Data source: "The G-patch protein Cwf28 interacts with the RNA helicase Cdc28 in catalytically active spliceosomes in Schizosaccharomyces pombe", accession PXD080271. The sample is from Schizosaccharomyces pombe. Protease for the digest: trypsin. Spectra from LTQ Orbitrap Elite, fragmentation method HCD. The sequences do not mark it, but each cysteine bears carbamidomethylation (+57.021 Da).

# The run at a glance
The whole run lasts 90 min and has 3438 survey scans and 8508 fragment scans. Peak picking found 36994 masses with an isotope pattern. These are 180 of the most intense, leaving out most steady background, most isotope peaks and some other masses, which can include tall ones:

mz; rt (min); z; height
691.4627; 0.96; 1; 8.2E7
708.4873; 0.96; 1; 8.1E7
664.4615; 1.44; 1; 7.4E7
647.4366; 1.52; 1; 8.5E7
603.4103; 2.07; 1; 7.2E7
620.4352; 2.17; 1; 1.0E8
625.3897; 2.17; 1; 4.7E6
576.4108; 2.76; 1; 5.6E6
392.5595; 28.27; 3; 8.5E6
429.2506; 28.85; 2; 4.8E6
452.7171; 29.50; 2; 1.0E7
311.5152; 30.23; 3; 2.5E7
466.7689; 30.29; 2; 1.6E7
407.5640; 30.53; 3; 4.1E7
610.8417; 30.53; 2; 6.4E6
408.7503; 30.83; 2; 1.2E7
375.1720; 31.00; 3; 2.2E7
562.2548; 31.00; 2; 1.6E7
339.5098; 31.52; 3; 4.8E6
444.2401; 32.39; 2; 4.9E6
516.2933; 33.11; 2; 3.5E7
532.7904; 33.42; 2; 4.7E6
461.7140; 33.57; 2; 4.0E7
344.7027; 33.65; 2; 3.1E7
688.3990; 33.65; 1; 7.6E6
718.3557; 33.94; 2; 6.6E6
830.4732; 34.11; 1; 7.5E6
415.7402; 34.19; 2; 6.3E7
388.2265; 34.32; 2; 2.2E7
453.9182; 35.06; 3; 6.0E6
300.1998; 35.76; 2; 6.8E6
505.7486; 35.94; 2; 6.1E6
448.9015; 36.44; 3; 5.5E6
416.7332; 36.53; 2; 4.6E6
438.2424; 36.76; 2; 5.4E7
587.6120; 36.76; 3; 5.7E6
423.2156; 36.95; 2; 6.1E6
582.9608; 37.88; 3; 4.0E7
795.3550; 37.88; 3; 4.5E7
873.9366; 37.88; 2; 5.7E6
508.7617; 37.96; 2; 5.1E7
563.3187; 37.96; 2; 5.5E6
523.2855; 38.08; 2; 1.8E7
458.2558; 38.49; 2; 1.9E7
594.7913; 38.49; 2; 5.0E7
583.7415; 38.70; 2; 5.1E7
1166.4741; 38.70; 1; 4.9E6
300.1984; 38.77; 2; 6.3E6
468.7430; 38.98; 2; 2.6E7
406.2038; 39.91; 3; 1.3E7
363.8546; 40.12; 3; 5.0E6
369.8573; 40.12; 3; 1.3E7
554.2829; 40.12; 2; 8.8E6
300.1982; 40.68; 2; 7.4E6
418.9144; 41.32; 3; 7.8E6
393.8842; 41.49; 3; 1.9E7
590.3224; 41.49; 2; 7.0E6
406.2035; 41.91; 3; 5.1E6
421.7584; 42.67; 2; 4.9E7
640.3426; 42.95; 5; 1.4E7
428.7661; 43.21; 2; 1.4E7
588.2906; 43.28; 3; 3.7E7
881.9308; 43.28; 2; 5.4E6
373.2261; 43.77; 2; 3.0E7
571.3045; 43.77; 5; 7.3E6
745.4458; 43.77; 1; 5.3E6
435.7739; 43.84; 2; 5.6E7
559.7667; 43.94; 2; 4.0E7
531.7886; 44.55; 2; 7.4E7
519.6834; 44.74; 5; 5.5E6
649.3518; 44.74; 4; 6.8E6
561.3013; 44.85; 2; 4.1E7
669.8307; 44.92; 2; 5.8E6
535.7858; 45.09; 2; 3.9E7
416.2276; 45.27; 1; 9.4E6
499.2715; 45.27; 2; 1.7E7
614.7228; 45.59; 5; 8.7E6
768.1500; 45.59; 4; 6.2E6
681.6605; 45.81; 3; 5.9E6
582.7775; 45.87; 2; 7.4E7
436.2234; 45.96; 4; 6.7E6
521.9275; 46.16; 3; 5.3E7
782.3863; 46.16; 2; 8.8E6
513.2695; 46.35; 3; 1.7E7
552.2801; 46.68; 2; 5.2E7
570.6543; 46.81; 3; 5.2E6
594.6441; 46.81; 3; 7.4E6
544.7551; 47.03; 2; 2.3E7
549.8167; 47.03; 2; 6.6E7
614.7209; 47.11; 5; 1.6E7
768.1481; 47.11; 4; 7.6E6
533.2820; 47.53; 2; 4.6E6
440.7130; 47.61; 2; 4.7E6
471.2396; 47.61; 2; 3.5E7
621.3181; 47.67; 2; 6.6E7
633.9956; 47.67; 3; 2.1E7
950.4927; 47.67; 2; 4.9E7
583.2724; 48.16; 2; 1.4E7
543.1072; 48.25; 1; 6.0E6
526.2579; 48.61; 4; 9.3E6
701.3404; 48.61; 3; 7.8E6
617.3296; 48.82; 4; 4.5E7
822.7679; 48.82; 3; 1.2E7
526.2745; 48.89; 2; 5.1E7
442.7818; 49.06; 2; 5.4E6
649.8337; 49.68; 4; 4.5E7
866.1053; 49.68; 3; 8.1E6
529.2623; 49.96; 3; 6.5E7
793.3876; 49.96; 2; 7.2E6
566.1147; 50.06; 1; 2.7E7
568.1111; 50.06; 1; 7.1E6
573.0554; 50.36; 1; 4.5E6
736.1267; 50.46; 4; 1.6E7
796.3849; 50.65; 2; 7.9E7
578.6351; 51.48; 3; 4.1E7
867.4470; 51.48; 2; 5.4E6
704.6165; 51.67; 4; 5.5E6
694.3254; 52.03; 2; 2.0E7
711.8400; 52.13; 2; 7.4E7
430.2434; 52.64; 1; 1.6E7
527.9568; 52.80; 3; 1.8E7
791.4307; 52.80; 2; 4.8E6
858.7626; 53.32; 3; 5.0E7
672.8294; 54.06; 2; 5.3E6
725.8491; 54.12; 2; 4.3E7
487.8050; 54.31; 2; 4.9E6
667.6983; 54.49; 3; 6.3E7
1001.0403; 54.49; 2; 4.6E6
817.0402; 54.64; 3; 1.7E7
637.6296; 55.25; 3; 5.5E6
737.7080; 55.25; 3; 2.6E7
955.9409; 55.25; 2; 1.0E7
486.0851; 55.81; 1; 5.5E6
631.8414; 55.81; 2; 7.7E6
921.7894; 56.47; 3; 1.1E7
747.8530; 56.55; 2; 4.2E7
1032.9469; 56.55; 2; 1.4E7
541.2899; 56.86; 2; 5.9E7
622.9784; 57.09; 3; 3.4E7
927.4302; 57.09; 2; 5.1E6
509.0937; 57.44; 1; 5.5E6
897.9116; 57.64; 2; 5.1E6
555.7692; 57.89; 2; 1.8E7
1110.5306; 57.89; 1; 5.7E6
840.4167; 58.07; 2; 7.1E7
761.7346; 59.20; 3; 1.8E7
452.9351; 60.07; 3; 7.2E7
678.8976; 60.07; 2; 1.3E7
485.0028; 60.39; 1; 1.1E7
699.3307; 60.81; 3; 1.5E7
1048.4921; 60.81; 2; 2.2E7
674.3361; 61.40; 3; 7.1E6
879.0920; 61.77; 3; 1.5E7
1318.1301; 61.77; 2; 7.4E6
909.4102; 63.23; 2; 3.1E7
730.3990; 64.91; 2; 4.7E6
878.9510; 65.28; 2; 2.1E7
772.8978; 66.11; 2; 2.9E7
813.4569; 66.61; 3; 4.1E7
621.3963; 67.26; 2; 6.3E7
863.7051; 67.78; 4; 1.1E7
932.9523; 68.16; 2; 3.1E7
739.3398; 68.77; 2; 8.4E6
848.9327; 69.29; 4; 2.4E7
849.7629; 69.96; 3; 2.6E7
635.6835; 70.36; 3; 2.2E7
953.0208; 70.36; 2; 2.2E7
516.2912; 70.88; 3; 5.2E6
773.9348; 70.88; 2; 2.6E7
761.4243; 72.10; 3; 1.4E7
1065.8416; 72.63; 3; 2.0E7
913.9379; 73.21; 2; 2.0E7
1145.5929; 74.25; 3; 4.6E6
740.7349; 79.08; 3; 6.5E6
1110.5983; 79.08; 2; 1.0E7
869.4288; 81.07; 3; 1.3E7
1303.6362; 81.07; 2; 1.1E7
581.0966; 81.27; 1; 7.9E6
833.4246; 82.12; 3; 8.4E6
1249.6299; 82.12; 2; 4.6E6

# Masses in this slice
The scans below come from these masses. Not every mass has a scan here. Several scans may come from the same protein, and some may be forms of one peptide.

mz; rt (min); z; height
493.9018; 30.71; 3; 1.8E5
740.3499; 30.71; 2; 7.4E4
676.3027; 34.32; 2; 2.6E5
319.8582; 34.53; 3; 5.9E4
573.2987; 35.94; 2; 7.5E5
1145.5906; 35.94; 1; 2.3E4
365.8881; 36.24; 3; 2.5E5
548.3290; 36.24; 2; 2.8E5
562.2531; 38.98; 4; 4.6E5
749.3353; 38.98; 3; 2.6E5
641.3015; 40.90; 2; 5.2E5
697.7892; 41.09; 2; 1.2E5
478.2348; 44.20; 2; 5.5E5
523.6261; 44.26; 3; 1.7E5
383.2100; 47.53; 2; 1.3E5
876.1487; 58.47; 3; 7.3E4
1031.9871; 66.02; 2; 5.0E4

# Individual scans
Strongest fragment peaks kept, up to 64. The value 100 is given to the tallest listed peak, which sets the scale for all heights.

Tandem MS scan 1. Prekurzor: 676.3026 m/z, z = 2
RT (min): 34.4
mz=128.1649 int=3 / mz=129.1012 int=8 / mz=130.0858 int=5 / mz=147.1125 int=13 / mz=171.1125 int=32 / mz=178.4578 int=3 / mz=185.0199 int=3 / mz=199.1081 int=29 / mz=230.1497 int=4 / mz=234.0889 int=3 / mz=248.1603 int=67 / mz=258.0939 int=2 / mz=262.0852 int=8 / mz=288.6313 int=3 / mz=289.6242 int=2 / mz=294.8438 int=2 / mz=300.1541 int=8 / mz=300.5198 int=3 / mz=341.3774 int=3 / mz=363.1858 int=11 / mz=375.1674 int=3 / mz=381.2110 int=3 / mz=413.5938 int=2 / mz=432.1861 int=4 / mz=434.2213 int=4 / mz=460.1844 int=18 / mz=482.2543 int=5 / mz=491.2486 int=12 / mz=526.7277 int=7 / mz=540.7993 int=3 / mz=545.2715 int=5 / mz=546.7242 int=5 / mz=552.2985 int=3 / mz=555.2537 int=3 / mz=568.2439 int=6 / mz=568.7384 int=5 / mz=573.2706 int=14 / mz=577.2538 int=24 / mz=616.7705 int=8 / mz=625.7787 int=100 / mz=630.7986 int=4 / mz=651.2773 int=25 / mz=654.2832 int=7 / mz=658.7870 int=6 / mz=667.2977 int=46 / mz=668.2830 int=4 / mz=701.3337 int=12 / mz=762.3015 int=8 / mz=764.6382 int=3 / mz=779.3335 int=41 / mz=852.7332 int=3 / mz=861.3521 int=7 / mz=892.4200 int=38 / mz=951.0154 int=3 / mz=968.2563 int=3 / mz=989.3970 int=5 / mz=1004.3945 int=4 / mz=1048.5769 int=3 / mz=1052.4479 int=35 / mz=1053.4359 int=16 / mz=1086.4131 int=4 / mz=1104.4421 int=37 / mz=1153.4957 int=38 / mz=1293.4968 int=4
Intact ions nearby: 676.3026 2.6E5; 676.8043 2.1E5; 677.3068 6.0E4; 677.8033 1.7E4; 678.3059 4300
Explained peaks: {"y11++": 625.7787, "y2": 248.1603, "prec-H2O++": 667.2977, "y7": 779.3335, "y10": 1153.4957, "y8": 892.4200, "b10": 1104.4421, "y9": 1052.4479, "a2": 171.1125, "b2": 199.1081, "y6": 651.2773, "y10++": 577.2538, "b4": 460.1844, "b5": 573.2706, "y1": 147.1125, "y5": 491.2486, "b6": 701.3337, "y3": 363.1858, "int TC": 262.0852, "y11-H2O++": 616.7705, "b3": 300.1541, "y1-H2O": 129.1012, "y7-NH3": 762.3015, "b7": 861.3521, "y9++": 526.7277, "y10-H2O++": 568.2439, "y10-NH3++": 568.7384, "a5": 545.2715, "y1-NH3": 130.0858, "y4": 434.2213, "y2-H2O": 230.1497, "int TCI": 375.1674, "b5-H2O": 555.2537, "int TC-CO": 234.0889}
Likeliest peptide: TPTCIQCGADTK
Certainty: confident, 99%
Other possibilities: -
From: Pre-mRNA-splicing factor cwf24 (cwf24, Q9P6R8)

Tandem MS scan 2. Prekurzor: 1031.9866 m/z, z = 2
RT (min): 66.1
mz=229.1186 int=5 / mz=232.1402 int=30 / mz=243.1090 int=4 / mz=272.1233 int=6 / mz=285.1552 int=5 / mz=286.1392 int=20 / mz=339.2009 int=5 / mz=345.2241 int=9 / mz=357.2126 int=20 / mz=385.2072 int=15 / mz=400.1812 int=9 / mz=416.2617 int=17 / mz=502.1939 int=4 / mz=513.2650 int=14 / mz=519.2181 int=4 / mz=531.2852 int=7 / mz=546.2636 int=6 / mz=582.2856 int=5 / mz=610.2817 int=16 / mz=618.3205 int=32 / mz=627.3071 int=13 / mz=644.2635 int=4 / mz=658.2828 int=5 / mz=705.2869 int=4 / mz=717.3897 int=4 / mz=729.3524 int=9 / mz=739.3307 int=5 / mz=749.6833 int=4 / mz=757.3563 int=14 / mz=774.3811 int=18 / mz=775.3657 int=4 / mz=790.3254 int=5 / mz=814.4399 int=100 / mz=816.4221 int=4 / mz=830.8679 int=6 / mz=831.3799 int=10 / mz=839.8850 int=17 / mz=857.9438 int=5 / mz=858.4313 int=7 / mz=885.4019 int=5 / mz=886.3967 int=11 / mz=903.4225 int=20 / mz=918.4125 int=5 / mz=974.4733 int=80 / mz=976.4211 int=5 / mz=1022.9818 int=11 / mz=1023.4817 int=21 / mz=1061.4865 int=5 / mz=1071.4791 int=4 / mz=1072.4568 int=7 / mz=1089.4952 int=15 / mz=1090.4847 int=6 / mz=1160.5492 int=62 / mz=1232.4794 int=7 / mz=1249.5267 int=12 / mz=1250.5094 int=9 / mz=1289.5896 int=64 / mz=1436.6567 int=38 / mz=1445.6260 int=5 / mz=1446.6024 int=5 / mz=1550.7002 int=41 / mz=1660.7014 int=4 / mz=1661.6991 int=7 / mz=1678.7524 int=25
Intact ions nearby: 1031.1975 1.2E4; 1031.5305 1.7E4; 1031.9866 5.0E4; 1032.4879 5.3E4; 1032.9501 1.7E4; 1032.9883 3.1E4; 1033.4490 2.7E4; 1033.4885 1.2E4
Explained peaks: {"y8": 814.4399, "y9": 974.4733, "y11": 1289.5896, "y10": 1160.5492, "y13": 1550.7002, "y12": 1436.6567, "y6": 618.3205, "y2": 232.1402, "y14": 1678.7524, "prec-NH3++": 1023.4817, "b8": 903.4225, "b3": 286.1392, "a4": 357.2126, "b7": 774.3811, "y4": 416.2617, "y14++": 839.8850, "b6-NH3": 610.2817, "b4": 385.2072, "b9": 1089.4952, "b7-NH3": 757.3563, "b5": 513.2650, "b6": 627.3071, "b10": 1249.5267, "prec-H2O++": 1022.9818, "b8-NH3": 886.3967, "y14-NH3++": 831.3799, "y3": 345.2241, "int DGVQ": 400.1812, "y5": 531.2852, "int DGV": 272.1233, "y14-H2O++": 830.8679, "b2": 229.1186, "b8-H2O": 885.4019, "int GVQ": 285.1552, "int QN": 243.1090, "y7": 717.3897, "b9-H2O": 1071.4791, "int QNFE": 519.2181}
Likeliest peptide: IDGVQNFEWCPVSDALGR
Certainty: confident, 99%
Other possibilities: -
From: Eukaryotic translation initiation factor 3 subunit B (SPAC25G10.08, Q10425)

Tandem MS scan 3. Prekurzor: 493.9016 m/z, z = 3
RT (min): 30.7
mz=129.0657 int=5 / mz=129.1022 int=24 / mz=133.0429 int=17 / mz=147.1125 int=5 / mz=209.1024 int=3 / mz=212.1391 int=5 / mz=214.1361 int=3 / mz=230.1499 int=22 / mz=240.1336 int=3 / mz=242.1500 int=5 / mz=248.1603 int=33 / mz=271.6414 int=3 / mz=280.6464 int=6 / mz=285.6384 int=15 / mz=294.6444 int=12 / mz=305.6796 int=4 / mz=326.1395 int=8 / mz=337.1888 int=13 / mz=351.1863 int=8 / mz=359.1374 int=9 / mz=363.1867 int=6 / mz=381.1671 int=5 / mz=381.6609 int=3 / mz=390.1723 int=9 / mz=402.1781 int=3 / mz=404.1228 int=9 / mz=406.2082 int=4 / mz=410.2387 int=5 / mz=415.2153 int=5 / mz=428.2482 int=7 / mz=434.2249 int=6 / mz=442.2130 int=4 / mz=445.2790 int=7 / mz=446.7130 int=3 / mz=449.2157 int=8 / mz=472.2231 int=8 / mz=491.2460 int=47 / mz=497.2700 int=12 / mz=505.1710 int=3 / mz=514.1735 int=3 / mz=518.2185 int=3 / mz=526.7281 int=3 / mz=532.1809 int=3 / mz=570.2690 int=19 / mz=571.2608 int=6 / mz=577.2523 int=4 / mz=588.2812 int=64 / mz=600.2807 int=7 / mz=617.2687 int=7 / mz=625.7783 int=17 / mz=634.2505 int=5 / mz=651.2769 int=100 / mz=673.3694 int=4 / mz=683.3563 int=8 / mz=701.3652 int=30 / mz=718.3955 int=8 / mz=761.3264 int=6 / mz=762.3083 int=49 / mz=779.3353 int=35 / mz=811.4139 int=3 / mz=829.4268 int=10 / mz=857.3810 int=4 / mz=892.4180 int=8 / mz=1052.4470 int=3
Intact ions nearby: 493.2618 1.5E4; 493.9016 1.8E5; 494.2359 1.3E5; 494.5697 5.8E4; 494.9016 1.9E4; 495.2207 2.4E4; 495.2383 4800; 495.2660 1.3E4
Relative to scan 1, the neutral mass is about 128.09 Da heavier. Recurring here: scan 1's y5, y6, y7, y8, y9, y9++, y10++ and y11++. Shifted by that mass: that scan's b3 to 428.2482 (b4 here), b4 to 588.2812 (b5 here), b5 to 701.3652 (b6 here), b6 to 829.4268 (b7 here).
Explained peaks: {"y6": 651.2769, "b5": 588.2812, "y7-NH3": 762.3083, "y5": 491.2460, "y7": 779.3353, "y2": 248.1603, "b6": 701.3652, "y1-H2O": 129.1022, "b2": 230.1499, "b5-H2O": 570.2690, "y11++": 625.7783, "C(cam) immonium": 133.0429, "b5-H2O++": 285.6384, "b5++": 294.6444, "b7": 829.4268, "y7++": 390.1723, "int CGAD": 404.1228, "int PTC": 359.1374, "y8": 892.4180, "b6-H2O": 683.3563, "int PTCI": 472.2231, "b6++": 351.1863, "y6++": 326.1395, "y11-NH3++": 617.2687, "b4": 428.2482, "int PTCIQ": 600.2807, "y7-H2O": 761.3264, "y3": 363.1867, "y4": 434.2249, "y6-NH3": 634.2505, "b4-H2O": 410.2387, "b7++": 415.2153, "b2-H2O": 212.1391, "int IQ": 242.1500, "int GA": 129.0657, "y7-H2O++": 381.1671, "y1": 147.1125, "b7-H2O++": 406.2082, "a6": 673.3694, "y10++": 577.2523, "y8++": 446.7130, "y9-NH3++": 518.2185, "y9++": 526.7281, "y7-NH3++": 381.6609, "y4-NH3++": 209.1024, "int CIQ": 402.1781, "b7-H2O": 811.4139, "y9": 1052.4470}
Likeliest peptide: KTPTCIQCGADTK
Certainty: confident, 99%
Other possibilities: -
From: Pre-mRNA-splicing factor cwf24 (cwf24, Q9P6R8)

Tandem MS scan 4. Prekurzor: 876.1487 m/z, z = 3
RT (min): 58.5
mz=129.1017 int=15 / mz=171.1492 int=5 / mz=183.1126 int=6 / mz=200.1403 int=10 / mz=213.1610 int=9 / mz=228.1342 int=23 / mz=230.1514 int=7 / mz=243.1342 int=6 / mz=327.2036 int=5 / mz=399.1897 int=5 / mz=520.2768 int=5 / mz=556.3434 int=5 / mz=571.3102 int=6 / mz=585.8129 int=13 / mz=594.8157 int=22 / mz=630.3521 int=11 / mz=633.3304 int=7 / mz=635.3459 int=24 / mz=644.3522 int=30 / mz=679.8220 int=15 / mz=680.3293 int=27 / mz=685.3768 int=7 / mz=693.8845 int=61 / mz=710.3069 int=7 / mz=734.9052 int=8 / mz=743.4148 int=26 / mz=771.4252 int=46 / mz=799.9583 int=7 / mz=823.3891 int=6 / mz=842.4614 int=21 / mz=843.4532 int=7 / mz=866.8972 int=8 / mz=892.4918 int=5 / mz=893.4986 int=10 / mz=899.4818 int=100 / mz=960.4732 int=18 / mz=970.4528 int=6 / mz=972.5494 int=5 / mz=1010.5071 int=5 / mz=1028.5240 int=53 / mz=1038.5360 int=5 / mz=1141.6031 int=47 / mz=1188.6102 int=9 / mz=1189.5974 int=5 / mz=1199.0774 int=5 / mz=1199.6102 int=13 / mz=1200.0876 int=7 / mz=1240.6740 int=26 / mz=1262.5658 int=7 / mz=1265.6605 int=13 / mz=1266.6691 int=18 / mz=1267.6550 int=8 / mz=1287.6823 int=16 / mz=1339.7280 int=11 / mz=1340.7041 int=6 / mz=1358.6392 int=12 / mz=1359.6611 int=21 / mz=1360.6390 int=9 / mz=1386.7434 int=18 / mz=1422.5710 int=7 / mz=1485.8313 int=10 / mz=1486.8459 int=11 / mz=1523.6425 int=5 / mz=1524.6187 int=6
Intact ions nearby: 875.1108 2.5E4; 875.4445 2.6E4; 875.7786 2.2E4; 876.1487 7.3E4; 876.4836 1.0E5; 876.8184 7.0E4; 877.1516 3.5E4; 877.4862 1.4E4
Explained peaks: {"y9": 899.4818, "b13++": 693.8845, "y10": 1028.5240, "y11": 1141.6031, "y7": 771.4252, "b12++": 644.3522, "b14++": 743.4148, "y12": 1240.6740, "b12-H2O++": 635.3459, "b2": 228.1342, "b11++": 594.8157, "y8": 842.4614, "b13": 1386.7434, "b12": 1287.6823, "y1-H2O": 129.1017, "b11-H2O++": 585.8129, "y13": 1339.7280, "b14 13C": 1486.8459, "b14": 1485.8313, "a2": 200.1403, "b11": 1188.6102, "int VI": 213.1610, "b14-NH3++": 734.9052, "int TK": 230.1514, "b13-NH3++": 685.3768, "b15++": 799.9583, "int IE": 243.1342, "y11++": 571.3102, "b5": 556.3434, "y10-H2O": 1010.5071, "b9": 972.5494, "b3": 327.2036}
Likeliest peptide: LNVTKPVGYDTVVVIEGAPVVEEAK
Certainty: confident, 99%
Other possibilities: -
From: Eukaryotic translation initiation factor 3 subunit B (SPAC25G10.08, Q10425)

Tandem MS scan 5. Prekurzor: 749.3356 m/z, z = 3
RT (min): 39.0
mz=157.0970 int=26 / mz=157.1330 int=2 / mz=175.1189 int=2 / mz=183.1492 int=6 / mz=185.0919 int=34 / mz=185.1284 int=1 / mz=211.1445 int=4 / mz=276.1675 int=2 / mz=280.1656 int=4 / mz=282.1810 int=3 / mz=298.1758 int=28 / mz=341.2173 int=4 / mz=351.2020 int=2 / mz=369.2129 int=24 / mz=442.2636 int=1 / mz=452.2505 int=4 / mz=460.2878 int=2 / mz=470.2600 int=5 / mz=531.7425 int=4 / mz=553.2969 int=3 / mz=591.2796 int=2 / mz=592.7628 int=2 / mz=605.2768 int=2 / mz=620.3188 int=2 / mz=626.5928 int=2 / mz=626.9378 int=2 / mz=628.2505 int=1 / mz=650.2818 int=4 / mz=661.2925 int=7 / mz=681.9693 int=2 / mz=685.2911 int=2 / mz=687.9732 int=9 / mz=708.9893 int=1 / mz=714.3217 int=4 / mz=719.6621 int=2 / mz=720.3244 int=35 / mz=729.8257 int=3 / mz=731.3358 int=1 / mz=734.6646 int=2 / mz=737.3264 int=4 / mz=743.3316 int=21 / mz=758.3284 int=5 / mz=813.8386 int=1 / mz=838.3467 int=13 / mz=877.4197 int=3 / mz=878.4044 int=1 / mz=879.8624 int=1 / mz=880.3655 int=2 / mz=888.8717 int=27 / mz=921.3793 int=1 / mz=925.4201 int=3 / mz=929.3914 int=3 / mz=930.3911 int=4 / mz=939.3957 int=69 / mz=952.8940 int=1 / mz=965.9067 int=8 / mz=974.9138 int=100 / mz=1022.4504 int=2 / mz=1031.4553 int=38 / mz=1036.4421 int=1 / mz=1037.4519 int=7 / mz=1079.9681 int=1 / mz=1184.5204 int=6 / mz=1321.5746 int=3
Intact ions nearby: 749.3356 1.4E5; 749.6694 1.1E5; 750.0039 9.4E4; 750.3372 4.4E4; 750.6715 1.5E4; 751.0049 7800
Explained peaks: {"y16++": 974.9138, "y15++": 939.3957, "y17++": 1031.4553, "y18+++": 720.3244, "b2": 185.0919, "b3": 298.1758, "y14++": 888.8717, "a2": 157.0970, "b4": 369.2129, "prec-H2O+++": 743.3316, "y13++": 838.3467, "y17+++": 687.9732, "y16-H2O++": 965.9067, "y8": 1037.4519, "y10++": 661.2925, "y9": 1184.5204, "int PI-CO": 183.1492, "y12++": 758.3284, "b5": 470.2600, "b3-H2O": 280.1656, "int PI": 211.1445, "y15-H2O++": 930.3911, "y16+++": 650.2818, "a4": 341.2173, "b5-H2O": 452.2505, "b10++": 531.7425, "int PIA": 282.1810, "y7": 877.4197, "y10": 1321.5746, "y11++": 729.8257, "b6-H2O": 553.2969, "b9": 925.4201, "b12++": 685.2911, "b11++": 605.2768, "b4-H2O": 351.2020, "y1": 175.1189, "y5": 620.3188, "y17-H2O++": 1022.4504, "y2": 276.1675, "y14-NH3++": 880.3655, "y9++": 592.7628, "int IA-CO": 157.1330, "y4": 460.2878, "int IA": 185.1284, "b14++": 813.8386, "y14-H2O++": 879.8624, "b18++": 1036.4421, "a5": 442.2636, "b7": 731.3358}
Likeliest peptide: SPIATTCGHHFCEQCAITR
Certainty: confident, 99%
Other possibilities: -
From: Pre-mRNA-splicing factor cwf24 (cwf24, Q9P6R8)

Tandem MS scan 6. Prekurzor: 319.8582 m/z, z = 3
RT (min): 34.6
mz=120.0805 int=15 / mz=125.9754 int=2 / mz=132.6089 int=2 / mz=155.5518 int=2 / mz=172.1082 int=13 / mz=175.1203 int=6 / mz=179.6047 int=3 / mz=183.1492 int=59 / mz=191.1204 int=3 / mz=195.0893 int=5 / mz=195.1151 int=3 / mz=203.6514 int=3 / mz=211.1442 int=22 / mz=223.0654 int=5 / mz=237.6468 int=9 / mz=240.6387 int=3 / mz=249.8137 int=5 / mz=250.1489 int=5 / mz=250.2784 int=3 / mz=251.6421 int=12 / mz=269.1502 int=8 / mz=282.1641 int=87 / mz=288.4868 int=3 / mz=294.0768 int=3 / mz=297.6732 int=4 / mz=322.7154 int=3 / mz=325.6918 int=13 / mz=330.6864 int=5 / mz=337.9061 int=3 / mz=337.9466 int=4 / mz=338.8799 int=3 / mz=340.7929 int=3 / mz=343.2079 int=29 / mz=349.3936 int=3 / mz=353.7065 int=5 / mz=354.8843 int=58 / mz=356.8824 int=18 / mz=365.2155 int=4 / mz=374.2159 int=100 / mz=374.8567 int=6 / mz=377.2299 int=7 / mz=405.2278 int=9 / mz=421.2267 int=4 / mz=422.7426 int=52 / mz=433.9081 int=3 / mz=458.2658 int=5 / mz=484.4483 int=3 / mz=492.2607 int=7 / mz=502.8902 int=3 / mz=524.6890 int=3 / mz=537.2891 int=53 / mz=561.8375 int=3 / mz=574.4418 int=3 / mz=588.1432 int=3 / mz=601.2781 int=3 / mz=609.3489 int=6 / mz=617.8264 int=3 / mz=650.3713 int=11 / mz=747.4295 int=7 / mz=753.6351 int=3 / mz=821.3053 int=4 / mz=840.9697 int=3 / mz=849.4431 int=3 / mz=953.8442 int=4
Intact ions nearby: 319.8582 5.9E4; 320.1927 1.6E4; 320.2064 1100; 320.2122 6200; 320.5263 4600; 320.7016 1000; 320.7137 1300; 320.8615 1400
Explained peaks: {"y7++": 374.2159, "y8+++": 282.1641, "a2": 183.1492, "y5": 537.2891, "y8++": 422.7426, "y3": 343.2079, "b2": 211.1442, "y3++": 172.1082, "y6++": 325.6918, "y6": 650.3713, "int PIGH": 405.2278, "y5++": 269.1502, "y7": 747.4295, "y1": 175.1203, "y7+++": 249.8137, "int GH": 195.0893, "int PPIG": 365.2155, "y4++": 240.6387}
Likeliest peptide: LPPIGHPAR
Certainty: confident, 99%
Other possibilities: -
From: Eukaryotic translation initiation factor 3 subunit B (SPAC25G10.08, Q10425)

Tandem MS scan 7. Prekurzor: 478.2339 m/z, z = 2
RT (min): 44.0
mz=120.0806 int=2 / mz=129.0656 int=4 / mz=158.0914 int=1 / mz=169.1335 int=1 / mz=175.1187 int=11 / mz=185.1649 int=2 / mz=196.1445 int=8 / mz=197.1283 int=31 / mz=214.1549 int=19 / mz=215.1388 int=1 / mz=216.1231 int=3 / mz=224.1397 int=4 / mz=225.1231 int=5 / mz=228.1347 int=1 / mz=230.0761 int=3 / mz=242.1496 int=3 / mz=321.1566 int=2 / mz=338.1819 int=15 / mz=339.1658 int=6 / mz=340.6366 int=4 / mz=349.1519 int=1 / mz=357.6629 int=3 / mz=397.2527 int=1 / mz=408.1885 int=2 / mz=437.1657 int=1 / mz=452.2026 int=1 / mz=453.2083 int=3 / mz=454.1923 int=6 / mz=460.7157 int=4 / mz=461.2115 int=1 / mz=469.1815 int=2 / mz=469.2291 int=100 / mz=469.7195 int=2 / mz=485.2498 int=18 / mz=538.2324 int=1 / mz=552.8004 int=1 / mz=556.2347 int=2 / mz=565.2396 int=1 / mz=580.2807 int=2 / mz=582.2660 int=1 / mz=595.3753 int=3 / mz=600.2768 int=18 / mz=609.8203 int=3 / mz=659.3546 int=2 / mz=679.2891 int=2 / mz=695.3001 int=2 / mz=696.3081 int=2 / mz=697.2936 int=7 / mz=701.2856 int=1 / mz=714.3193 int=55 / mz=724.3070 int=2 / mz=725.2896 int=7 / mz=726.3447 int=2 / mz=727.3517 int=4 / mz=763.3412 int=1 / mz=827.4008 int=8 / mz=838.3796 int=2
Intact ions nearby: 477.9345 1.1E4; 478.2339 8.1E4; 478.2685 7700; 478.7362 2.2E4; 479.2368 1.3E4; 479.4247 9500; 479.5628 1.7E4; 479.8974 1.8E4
Explained peaks: {"prec-H2O++": 469.2291, "y5": 714.3193, "a2": 214.1549, "y3": 485.2498, "y4": 600.2768, "y2": 338.1819, "y1": 175.1187, "y6": 827.4008, "y5-NH3": 697.2936, "b4-NH3": 454.1923, "b3-NH3": 339.1658, "b2-NH3": 225.1231, "b2-H2O": 224.1397, "b4-H2O": 453.2083, "b2": 242.1496, "int ND": 230.0761, "y5++": 357.6629, "prec-NH3++": 469.7195, "F immonium": 120.0806, "y5-H2O": 696.3081, "y2-NH3": 321.1566, "int IN": 228.1347, "y4-H2O": 582.2660, "y1-NH3": 158.0914, "y5-NH3++": 349.1519, "b6-H2O": 763.3412}
Likeliest peptide: QINDFYR
Certainty: confident, 99%
Other possibilities: -
From: Pre-mRNA-splicing factor cwf24 (cwf24, Q9P6R8)

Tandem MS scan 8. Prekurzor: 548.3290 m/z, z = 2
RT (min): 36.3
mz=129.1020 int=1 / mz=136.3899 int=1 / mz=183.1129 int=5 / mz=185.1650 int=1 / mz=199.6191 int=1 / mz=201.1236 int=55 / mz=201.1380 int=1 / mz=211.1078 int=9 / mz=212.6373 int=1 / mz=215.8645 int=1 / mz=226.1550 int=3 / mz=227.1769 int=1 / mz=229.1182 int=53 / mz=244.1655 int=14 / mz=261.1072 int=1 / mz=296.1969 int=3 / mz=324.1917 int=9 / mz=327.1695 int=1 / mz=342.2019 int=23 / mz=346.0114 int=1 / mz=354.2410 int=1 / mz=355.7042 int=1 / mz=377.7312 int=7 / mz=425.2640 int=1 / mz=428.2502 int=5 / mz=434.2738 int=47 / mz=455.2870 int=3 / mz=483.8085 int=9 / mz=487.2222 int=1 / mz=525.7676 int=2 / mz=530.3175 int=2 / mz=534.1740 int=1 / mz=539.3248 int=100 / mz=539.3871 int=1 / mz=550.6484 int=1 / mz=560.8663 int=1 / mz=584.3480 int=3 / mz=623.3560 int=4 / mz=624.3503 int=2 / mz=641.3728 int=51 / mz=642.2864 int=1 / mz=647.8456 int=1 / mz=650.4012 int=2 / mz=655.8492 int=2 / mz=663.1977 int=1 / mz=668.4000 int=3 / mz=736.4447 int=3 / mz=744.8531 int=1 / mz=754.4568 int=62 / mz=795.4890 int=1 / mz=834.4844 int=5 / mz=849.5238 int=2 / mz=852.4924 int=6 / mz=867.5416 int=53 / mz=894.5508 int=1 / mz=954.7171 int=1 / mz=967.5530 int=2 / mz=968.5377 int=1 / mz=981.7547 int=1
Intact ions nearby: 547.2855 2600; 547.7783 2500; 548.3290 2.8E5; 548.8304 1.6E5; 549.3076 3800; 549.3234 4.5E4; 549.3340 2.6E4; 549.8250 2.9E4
Explained peaks: {"prec-H2O++": 539.3248, "y7": 754.4568, "a2": 201.1236, "b2": 229.1182, "y8": 867.5416, "y6": 641.3728, "y8++": 434.2738, "b3": 342.2019, "y2": 244.1655, "b3-H2O": 324.1917, "y9++": 483.8085, "b2-H2O": 211.1078, "y7++": 377.7312, "b8": 852.4924, "y4": 428.2502, "b8-H2O": 834.4844, "y6-H2O": 623.3560, "b4": 455.2870, "y5": 584.3480, "y2-H2O": 226.1550, "y7-H2O": 736.4447, "b6-H2O": 650.4012, "y6-NH3": 624.3503, "y8-H2O": 849.5238, "y1-H2O": 129.1020, "y8-H2O++": 425.2640, "int IL": 227.1769}
Likeliest peptide: EVILGRPSPK
Certainty: confident, 99%
Other possibilities: -
From: Pre-mRNA-splicing factor cwf24 (cwf24, Q9P6R8)

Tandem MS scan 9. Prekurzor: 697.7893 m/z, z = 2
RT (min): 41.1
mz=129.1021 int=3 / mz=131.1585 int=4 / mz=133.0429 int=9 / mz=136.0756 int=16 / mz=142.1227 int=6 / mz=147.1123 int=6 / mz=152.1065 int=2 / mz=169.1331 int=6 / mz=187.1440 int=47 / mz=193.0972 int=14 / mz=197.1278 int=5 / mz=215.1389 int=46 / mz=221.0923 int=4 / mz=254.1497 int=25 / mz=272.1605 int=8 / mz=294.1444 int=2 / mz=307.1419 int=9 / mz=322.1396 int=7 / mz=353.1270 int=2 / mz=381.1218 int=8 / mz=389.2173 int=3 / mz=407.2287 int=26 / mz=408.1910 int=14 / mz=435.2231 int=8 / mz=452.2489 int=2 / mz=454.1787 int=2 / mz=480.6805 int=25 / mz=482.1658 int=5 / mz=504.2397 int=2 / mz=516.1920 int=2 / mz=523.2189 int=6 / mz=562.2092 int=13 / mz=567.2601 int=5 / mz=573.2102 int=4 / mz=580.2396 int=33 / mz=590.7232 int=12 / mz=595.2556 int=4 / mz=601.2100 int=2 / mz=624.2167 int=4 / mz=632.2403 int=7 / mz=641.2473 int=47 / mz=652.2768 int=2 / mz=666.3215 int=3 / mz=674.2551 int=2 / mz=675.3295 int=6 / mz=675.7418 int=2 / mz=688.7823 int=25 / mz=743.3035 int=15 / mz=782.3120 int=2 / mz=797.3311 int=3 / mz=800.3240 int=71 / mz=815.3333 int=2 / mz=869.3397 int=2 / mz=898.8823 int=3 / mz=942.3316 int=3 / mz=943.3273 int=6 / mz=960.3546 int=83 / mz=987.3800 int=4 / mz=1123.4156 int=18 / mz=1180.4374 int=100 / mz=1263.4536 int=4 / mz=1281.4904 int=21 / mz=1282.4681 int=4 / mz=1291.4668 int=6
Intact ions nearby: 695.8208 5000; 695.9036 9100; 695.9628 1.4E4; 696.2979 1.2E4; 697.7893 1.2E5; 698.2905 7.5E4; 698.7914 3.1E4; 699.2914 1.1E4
Explained peaks: {"y10": 1180.4374, "y8": 960.3546, "y7": 800.3240, "y11++": 641.2473, "a2": 187.1440, "b2": 215.1389, "y5": 580.2396, "a4": 407.2287, "prec-H2O++": 688.7823, "y8++": 480.6805, "b3-H2O": 254.1497, "y11": 1281.4904, "y9": 1123.4156, "Y immonium": 136.0756, "y6": 743.3035, "y3": 408.1910, "int GY-CO": 193.0972, "y9++": 562.2092, "y10++": 590.7232, "C(cam) immonium": 133.0429, "y2": 307.1419, "b3": 272.1605, "b4": 435.2231, "int GYC": 381.1218, "int TGY": 322.1396, "y11-H2O++": 632.2403, "y4": 523.2189, "y8-NH3": 943.3273, "y1": 147.1123, "b2-H2O": 197.1278, "a5": 567.2601, "int GY": 221.0923, "b5": 595.2556, "b9": 987.3800, "y1-H2O": 129.1021, "b7-H2O": 797.3311, "b6": 652.2768, "y7-H2O": 782.3120, "b7": 815.3333}
Likeliest peptide: LTGYCGYGDTCK
Certainty: confident, 99%
Other possibilities: -
From: Pre-mRNA-splicing factor cwf24 (cwf24, Q9P6R8)

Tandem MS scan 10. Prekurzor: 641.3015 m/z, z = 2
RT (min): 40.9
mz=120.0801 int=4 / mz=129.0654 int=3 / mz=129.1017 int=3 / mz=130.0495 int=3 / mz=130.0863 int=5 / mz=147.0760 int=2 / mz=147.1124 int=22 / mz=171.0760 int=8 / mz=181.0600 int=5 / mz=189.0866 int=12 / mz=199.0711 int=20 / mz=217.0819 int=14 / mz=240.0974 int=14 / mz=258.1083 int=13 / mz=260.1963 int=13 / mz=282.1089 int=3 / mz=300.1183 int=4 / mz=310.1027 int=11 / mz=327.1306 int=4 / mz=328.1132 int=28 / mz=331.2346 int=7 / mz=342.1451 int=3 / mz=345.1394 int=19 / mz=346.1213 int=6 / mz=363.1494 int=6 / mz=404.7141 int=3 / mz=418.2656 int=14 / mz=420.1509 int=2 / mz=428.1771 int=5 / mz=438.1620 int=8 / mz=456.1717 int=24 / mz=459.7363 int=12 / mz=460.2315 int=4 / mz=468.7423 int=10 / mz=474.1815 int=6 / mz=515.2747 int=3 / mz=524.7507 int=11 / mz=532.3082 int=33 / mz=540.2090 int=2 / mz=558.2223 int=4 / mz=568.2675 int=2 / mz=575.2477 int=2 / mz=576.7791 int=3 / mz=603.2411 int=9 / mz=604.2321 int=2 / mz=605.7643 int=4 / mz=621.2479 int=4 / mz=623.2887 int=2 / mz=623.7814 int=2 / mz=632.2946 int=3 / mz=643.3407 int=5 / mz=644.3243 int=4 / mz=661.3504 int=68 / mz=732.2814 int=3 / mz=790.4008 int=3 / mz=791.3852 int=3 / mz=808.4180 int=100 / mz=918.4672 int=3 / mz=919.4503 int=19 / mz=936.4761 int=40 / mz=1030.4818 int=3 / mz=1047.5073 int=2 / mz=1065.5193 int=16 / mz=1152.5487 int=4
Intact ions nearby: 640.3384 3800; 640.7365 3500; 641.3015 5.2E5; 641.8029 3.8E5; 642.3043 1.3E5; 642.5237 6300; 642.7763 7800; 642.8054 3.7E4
Explained peaks: {"y7": 808.4180, "y6": 661.3504, "y8": 936.4761, "y5": 532.3082, "b3-H2O": 328.1132, "b4-H2O": 456.1717, "y1": 147.1124, "b2-H2O": 199.0711, "y8-NH3": 919.4503, "int SEQ": 345.1394, "y9": 1065.5193, "int EQ-H2O": 240.0974, "y4": 418.2656, "b2": 217.0819, "y2": 260.1963, "int EQ": 258.1083, "a2": 189.0866, "y8-H2O++": 459.7363, "y9-NH3++": 524.7507, "y8++": 468.7423, "b5-H2O": 603.2411, "y3": 331.2346, "b4": 474.1815, "b3": 346.1213, "y6-H2O": 643.3407, "y1-NH3": 130.0863, "int SEQ-H2O": 327.1306, "y10": 1152.5487, "y8-NH3++": 460.2315, "F immonium": 120.0801, "y6-NH3": 644.3243, "b5": 621.2479, "y1-H2O": 129.1017, "y7++": 404.7141, "y7-NH3": 791.3852, "y8-H2O": 918.4672, "y7-H2O": 790.4008, "b6-H2O": 732.2814, "prec-H2O++": 632.2946, "y10++": 576.7791, "y10-NH3++": 568.2675, "y9-H2O": 1047.5073}
Likeliest peptide: ESEQFENSALK
Certainty: confident, 99%
Other possibilities: -
From: Pre-mRNA-splicing factor cwf24 (cwf24, Q9P6R8)

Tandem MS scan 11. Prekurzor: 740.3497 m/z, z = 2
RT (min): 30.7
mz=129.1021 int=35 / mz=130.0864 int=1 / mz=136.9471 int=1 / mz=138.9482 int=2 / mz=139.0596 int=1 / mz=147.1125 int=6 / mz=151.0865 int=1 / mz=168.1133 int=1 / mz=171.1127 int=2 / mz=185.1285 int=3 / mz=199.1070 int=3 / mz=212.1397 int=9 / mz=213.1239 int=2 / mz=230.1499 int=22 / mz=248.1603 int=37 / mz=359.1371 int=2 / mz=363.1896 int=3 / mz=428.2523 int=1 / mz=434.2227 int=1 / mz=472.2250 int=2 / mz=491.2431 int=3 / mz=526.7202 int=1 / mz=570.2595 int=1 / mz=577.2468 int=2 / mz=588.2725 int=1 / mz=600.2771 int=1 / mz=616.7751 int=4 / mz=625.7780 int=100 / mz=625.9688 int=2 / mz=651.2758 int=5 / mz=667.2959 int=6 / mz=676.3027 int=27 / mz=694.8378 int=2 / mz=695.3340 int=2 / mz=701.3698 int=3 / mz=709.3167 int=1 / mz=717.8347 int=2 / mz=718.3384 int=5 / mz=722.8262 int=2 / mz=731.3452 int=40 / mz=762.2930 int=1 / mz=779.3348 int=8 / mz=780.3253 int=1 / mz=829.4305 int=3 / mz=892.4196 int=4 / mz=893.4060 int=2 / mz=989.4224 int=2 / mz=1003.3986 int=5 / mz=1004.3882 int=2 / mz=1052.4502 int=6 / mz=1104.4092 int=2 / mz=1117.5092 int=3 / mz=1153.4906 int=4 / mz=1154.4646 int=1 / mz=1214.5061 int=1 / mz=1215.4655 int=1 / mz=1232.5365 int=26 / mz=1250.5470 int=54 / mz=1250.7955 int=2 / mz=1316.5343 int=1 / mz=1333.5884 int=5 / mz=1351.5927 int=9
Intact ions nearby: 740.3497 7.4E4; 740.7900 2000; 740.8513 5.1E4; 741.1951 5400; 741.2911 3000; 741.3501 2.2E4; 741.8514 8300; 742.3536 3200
Same neutral mass as scan 3, at another charge and at about the same time. The peaks in common include scan 3's y5, y6, y7, y8, y9, y9++, y10++ and y11++.
Explained peaks: {"y11++": 625.7780, "y11": 1250.5470, "prec-H2O++": 731.3452, "y2": 248.1603, "y1-H2O": 129.1021, "y12++": 676.3027, "b11": 1232.5365, "b2": 230.1499, "y12": 1351.5927, "b2-H2O": 212.1397, "y7": 779.3348, "b12++": 667.2959, "y9": 1052.4502, "y1": 147.1125, "y6": 651.2758, "b12": 1333.5884, "y8": 892.4196, "y10": 1153.4906, "b11++": 616.7751, "y3": 363.1896, "b6": 701.3698, "y5": 491.2431, "b7": 829.4305, "int TP": 199.1070, "b10": 1117.5092, "int PTCI": 472.2250, "y10++": 577.2468, "int PTC": 359.1371, "int TP-CO": 171.1127, "b2-NH3": 213.1239, "b5": 588.2725, "y4": 434.2227, "y1-NH3": 130.0864, "b4": 428.2523, "y9++": 526.7202, "int PTCIQ": 600.2771}
Likeliest peptide: KTPTCIQCGADTK
Certainty: confident, 99%
Other possibilities: -
From: Pre-mRNA-splicing factor cwf24 (cwf24, Q9P6R8)

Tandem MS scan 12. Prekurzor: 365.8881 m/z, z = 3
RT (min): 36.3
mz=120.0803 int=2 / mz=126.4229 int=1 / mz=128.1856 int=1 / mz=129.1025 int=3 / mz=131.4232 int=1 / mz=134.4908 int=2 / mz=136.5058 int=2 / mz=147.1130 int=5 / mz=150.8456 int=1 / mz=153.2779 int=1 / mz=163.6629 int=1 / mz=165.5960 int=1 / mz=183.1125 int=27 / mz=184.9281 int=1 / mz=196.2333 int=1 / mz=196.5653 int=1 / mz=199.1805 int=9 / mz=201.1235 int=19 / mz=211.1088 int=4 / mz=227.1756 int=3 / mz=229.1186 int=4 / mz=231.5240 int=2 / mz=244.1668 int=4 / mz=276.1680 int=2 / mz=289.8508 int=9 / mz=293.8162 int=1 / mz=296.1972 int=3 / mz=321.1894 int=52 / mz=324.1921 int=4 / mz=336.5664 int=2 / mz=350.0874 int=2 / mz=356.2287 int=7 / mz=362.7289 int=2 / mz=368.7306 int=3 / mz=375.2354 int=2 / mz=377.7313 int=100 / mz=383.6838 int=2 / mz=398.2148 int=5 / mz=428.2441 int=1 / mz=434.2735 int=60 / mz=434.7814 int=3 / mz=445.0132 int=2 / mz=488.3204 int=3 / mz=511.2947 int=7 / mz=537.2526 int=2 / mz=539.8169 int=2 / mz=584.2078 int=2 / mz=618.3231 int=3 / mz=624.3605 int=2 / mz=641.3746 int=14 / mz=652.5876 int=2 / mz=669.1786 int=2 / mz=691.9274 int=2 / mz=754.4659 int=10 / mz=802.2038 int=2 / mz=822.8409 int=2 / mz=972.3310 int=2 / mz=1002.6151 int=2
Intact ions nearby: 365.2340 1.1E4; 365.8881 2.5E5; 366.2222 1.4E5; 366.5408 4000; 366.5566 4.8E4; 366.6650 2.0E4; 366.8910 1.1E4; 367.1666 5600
The same neutral mass as scan 8, in a different charge state and at about the same time. Shared peaks include that scan's b2, y2, y4, y6, y7, y7++ and y8++.
Explained peaks: {"y7++": 377.7313, "y8++": 434.2735, "y6++": 321.1894, "a2": 201.1235, "y6": 641.3746, "y7": 754.4659, "int IL-CO": 199.1805, "y8+++": 289.8508, "int GRPS": 398.2148, "y1": 147.1130, "b3-H2O": 324.1921, "b2": 229.1186, "b2-H2O": 211.1088, "y2": 244.1668, "int IL": 227.1756, "y1-H2O": 129.1025, "y7-H2O++": 368.7306, "y4": 428.2441}
Likeliest peptide: EVILGRPSPK
Certainty: confident, 99%
Other possibilities: -
From: Pre-mRNA-splicing factor cwf24 (cwf24, Q9P6R8)

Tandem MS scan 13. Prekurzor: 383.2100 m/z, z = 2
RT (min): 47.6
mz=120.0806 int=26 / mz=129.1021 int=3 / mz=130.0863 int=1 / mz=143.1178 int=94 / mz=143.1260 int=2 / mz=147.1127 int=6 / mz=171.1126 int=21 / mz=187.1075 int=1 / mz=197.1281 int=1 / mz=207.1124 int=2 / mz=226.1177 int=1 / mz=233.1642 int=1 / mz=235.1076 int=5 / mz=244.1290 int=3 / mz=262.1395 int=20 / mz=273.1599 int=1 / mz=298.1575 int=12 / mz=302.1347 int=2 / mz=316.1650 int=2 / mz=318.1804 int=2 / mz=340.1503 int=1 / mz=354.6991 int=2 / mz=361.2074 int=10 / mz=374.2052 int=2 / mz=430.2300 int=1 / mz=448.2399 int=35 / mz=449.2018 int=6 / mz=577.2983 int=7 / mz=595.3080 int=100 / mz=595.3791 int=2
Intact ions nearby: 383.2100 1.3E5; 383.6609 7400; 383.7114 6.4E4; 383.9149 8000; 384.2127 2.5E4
Explained peaks: {"y5": 595.3080, "a2": 143.1178, "y4": 448.2399, "F immonium": 120.0806, "b2": 171.1126, "y2": 262.1395, "y5++": 298.1575, "y3": 361.2074, "y5-H2O": 577.2983, "y1": 147.1127, "int FSVD": 449.2018, "int FS": 235.1076, "y1-H2O": 129.1021, "y2-H2O": 244.1290, "int FS-CO": 207.1124, "prec-H2O++": 374.2052, "y6++": 354.6991, "int SVD": 302.1347, "b3": 318.1804, "y1-NH3": 130.0863, "y4-H2O": 430.2300, "int SV": 187.1075}
Likeliest peptide: GLFSVDK
Certainty: confident, 99%
Other possibilities: -
From: Pre-mRNA-splicing factor cwf24 (cwf24, Q9P6R8)

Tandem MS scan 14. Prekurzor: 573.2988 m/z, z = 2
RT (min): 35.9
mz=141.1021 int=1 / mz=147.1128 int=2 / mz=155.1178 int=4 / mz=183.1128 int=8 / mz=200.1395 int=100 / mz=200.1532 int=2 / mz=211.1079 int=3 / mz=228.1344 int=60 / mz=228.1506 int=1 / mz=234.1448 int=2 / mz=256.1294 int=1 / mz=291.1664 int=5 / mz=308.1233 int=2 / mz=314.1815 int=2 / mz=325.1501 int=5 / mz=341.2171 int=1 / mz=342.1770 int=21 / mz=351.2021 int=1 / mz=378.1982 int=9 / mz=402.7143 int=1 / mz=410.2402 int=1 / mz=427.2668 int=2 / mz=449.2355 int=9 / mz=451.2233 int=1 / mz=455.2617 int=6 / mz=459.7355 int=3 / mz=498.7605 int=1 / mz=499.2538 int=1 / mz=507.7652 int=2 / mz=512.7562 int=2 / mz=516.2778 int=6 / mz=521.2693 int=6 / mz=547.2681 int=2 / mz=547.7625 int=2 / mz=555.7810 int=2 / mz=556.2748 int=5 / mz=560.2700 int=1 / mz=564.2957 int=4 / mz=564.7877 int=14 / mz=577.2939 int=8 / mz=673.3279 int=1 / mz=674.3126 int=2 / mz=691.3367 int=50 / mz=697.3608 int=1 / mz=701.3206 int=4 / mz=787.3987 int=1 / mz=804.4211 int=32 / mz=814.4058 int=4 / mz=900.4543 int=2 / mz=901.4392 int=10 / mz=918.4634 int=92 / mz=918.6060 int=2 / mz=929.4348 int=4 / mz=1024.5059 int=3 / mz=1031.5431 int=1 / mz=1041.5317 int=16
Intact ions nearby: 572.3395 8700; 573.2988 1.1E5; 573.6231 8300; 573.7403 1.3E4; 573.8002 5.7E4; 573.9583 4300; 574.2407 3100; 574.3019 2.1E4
Explained peaks: {"a2": 200.1395, "y9": 918.4634, "b2": 228.1344, "y7": 691.3367, "y8": 804.4211, "b3": 342.1770, "prec-NH3++": 564.7877, "y9-NH3": 901.4392, "y4": 378.1982, "y5": 449.2355, "y6": 577.2939, "b4": 455.2617, "y10++": 516.2778, "b3-NH3": 325.1501, "y3": 291.1664, "prec-H2O++": 564.2957, "b2-NH3": 211.1079, "y9++": 459.7355, "y7-NH3": 674.3126, "y10-NH3++": 507.7652, "a3": 314.1815, "a4": 427.2668, "y1": 147.1128, "y9-H2O": 900.4543, "y2": 234.1448, "y6-NH3": 560.2700, "int LNI": 341.2171, "y9-NH3++": 451.2233, "y8-NH3": 787.3987, "b6": 697.3608, "y10": 1031.5431, "y7-H2O": 673.3279, "y8++": 402.7143}
Likeliest peptide: NLNINQASGSK
Certainty: confident, 99%
Other possibilities: -
From: Pre-mRNA-splicing factor cwf24 (cwf24, Q9P6R8)

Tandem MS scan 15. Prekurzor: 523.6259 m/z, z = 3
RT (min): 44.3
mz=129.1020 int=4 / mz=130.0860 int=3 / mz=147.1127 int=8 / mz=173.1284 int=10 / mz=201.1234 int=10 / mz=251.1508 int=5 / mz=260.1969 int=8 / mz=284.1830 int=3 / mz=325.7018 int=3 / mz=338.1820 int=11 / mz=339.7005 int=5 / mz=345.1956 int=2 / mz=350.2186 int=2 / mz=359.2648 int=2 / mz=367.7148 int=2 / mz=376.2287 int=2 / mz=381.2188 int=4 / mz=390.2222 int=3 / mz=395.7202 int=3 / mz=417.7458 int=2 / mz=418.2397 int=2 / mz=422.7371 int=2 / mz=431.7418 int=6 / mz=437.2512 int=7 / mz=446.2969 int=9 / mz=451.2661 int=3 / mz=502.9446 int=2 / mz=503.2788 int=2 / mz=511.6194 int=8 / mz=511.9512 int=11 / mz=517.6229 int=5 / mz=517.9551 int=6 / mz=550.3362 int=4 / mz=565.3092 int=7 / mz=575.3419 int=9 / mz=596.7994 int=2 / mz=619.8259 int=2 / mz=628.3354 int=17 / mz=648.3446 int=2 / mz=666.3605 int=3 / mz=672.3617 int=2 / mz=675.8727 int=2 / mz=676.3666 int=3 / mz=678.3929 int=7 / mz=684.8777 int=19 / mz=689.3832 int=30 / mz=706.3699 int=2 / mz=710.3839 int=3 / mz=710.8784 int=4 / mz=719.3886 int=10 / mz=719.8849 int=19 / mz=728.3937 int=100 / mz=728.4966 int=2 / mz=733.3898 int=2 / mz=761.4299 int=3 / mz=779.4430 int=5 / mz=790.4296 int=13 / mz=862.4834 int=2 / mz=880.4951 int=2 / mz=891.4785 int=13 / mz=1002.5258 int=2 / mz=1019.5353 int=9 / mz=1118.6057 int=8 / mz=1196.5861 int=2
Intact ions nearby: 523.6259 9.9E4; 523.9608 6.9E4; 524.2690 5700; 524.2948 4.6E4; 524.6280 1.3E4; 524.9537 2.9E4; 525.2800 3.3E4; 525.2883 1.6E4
Explained peaks: {"y13++": 728.3937, "y6": 689.3832, "y12++": 684.8777, "y13-NH3++": 719.8849, "y11++": 628.3354, "y8": 891.4785, "y7": 790.4296, "int SLH": 338.1820, "a2": 173.1284, "b2": 201.1234, "y13-H2O++": 719.3886, "y9": 1019.5353, "y4": 446.2969, "y5": 575.3419, "y10": 1118.6057, "y1": 147.1127, "y2": 260.1969, "b6": 678.3929, "int SLHV": 437.2512, "prec-NH3+++": 517.9551, "b8-H2O++": 431.7418, "prec-H2O+++": 517.6229, "b6++": 339.7005, "int LH": 251.1508, "b7": 779.4430, "b5": 550.3362, "y1-H2O": 129.1020, "b7-H2O++": 381.2188, "b4": 451.2661, "b7-H2O": 761.4299, "y12-NH3++": 676.3666, "y1-NH3": 130.0860, "b7++": 390.2222, "y7++": 395.7202, "y12-H2O++": 675.8727, "y11-NH3++": 619.8259, "b11-H2O++": 596.7994, "y3": 359.2648, "b8": 880.4951, "y6-NH3": 672.3617, "b8-H2O": 862.4834, "int LHV": 350.2186, "y6++": 345.1956}
Likeliest peptide: ISLHVQTTNESVIK
Certainty: confident, 99%
Other possibilities: -
From: Pre-mRNA-splicing factor cwf24 (cwf24, Q9P6R8)

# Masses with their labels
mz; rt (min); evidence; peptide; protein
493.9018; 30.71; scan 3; KTPTCIQCGADTK; cwf24
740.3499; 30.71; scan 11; KTPTCIQCGADTK; cwf24
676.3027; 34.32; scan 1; TPTCIQCGADTK; cwf24
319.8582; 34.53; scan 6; LPPIGHPAR; SPAC25G10.08
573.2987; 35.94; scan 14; NLNINQASGSK; cwf24
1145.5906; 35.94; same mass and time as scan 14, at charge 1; NLNINQASGSK; cwf24
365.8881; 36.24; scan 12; EVILGRPSPK; cwf24
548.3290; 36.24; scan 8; EVILGRPSPK; cwf24
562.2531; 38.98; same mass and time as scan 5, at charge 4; SPIATTCGHHFCEQCAITR; cwf24
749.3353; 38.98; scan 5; SPIATTCGHHFCEQCAITR; cwf24
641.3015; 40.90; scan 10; ESEQFENSALK; cwf24
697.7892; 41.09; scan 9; LTGYCGYGDTCK; cwf24
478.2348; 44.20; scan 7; QINDFYR; cwf24
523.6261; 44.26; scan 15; ISLHVQTTNESVIK; cwf24
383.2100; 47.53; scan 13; GLFSVDK; cwf24
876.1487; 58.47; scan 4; LNVTKPVGYDTVVVIEGAPVVEEAK; SPAC25G10.08
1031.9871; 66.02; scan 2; IDGVQNFEWCPVSDALGR; SPAC25G10.08

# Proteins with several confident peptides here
- Scans 1, 3, 5, 7, 8, 9, 10, 11, 12, 13, 14 and 15: 10 peptides of Pre-mRNA-splicing factor cwf24 (cwf24, Q9P6R8). These scans cover residues 5-15, 82-92, 123-132, 195-206, 263-281, 284-303, 478-491 and 503-509 of its 533 residues.
- Scans 2, 4 and 6: 3 peptides of Eukaryotic translation initiation factor 3 subunit B (SPAC25G10.08, Q10425). These scans cover residues 29-53, 257-265 and 349-366 of its 725 residues.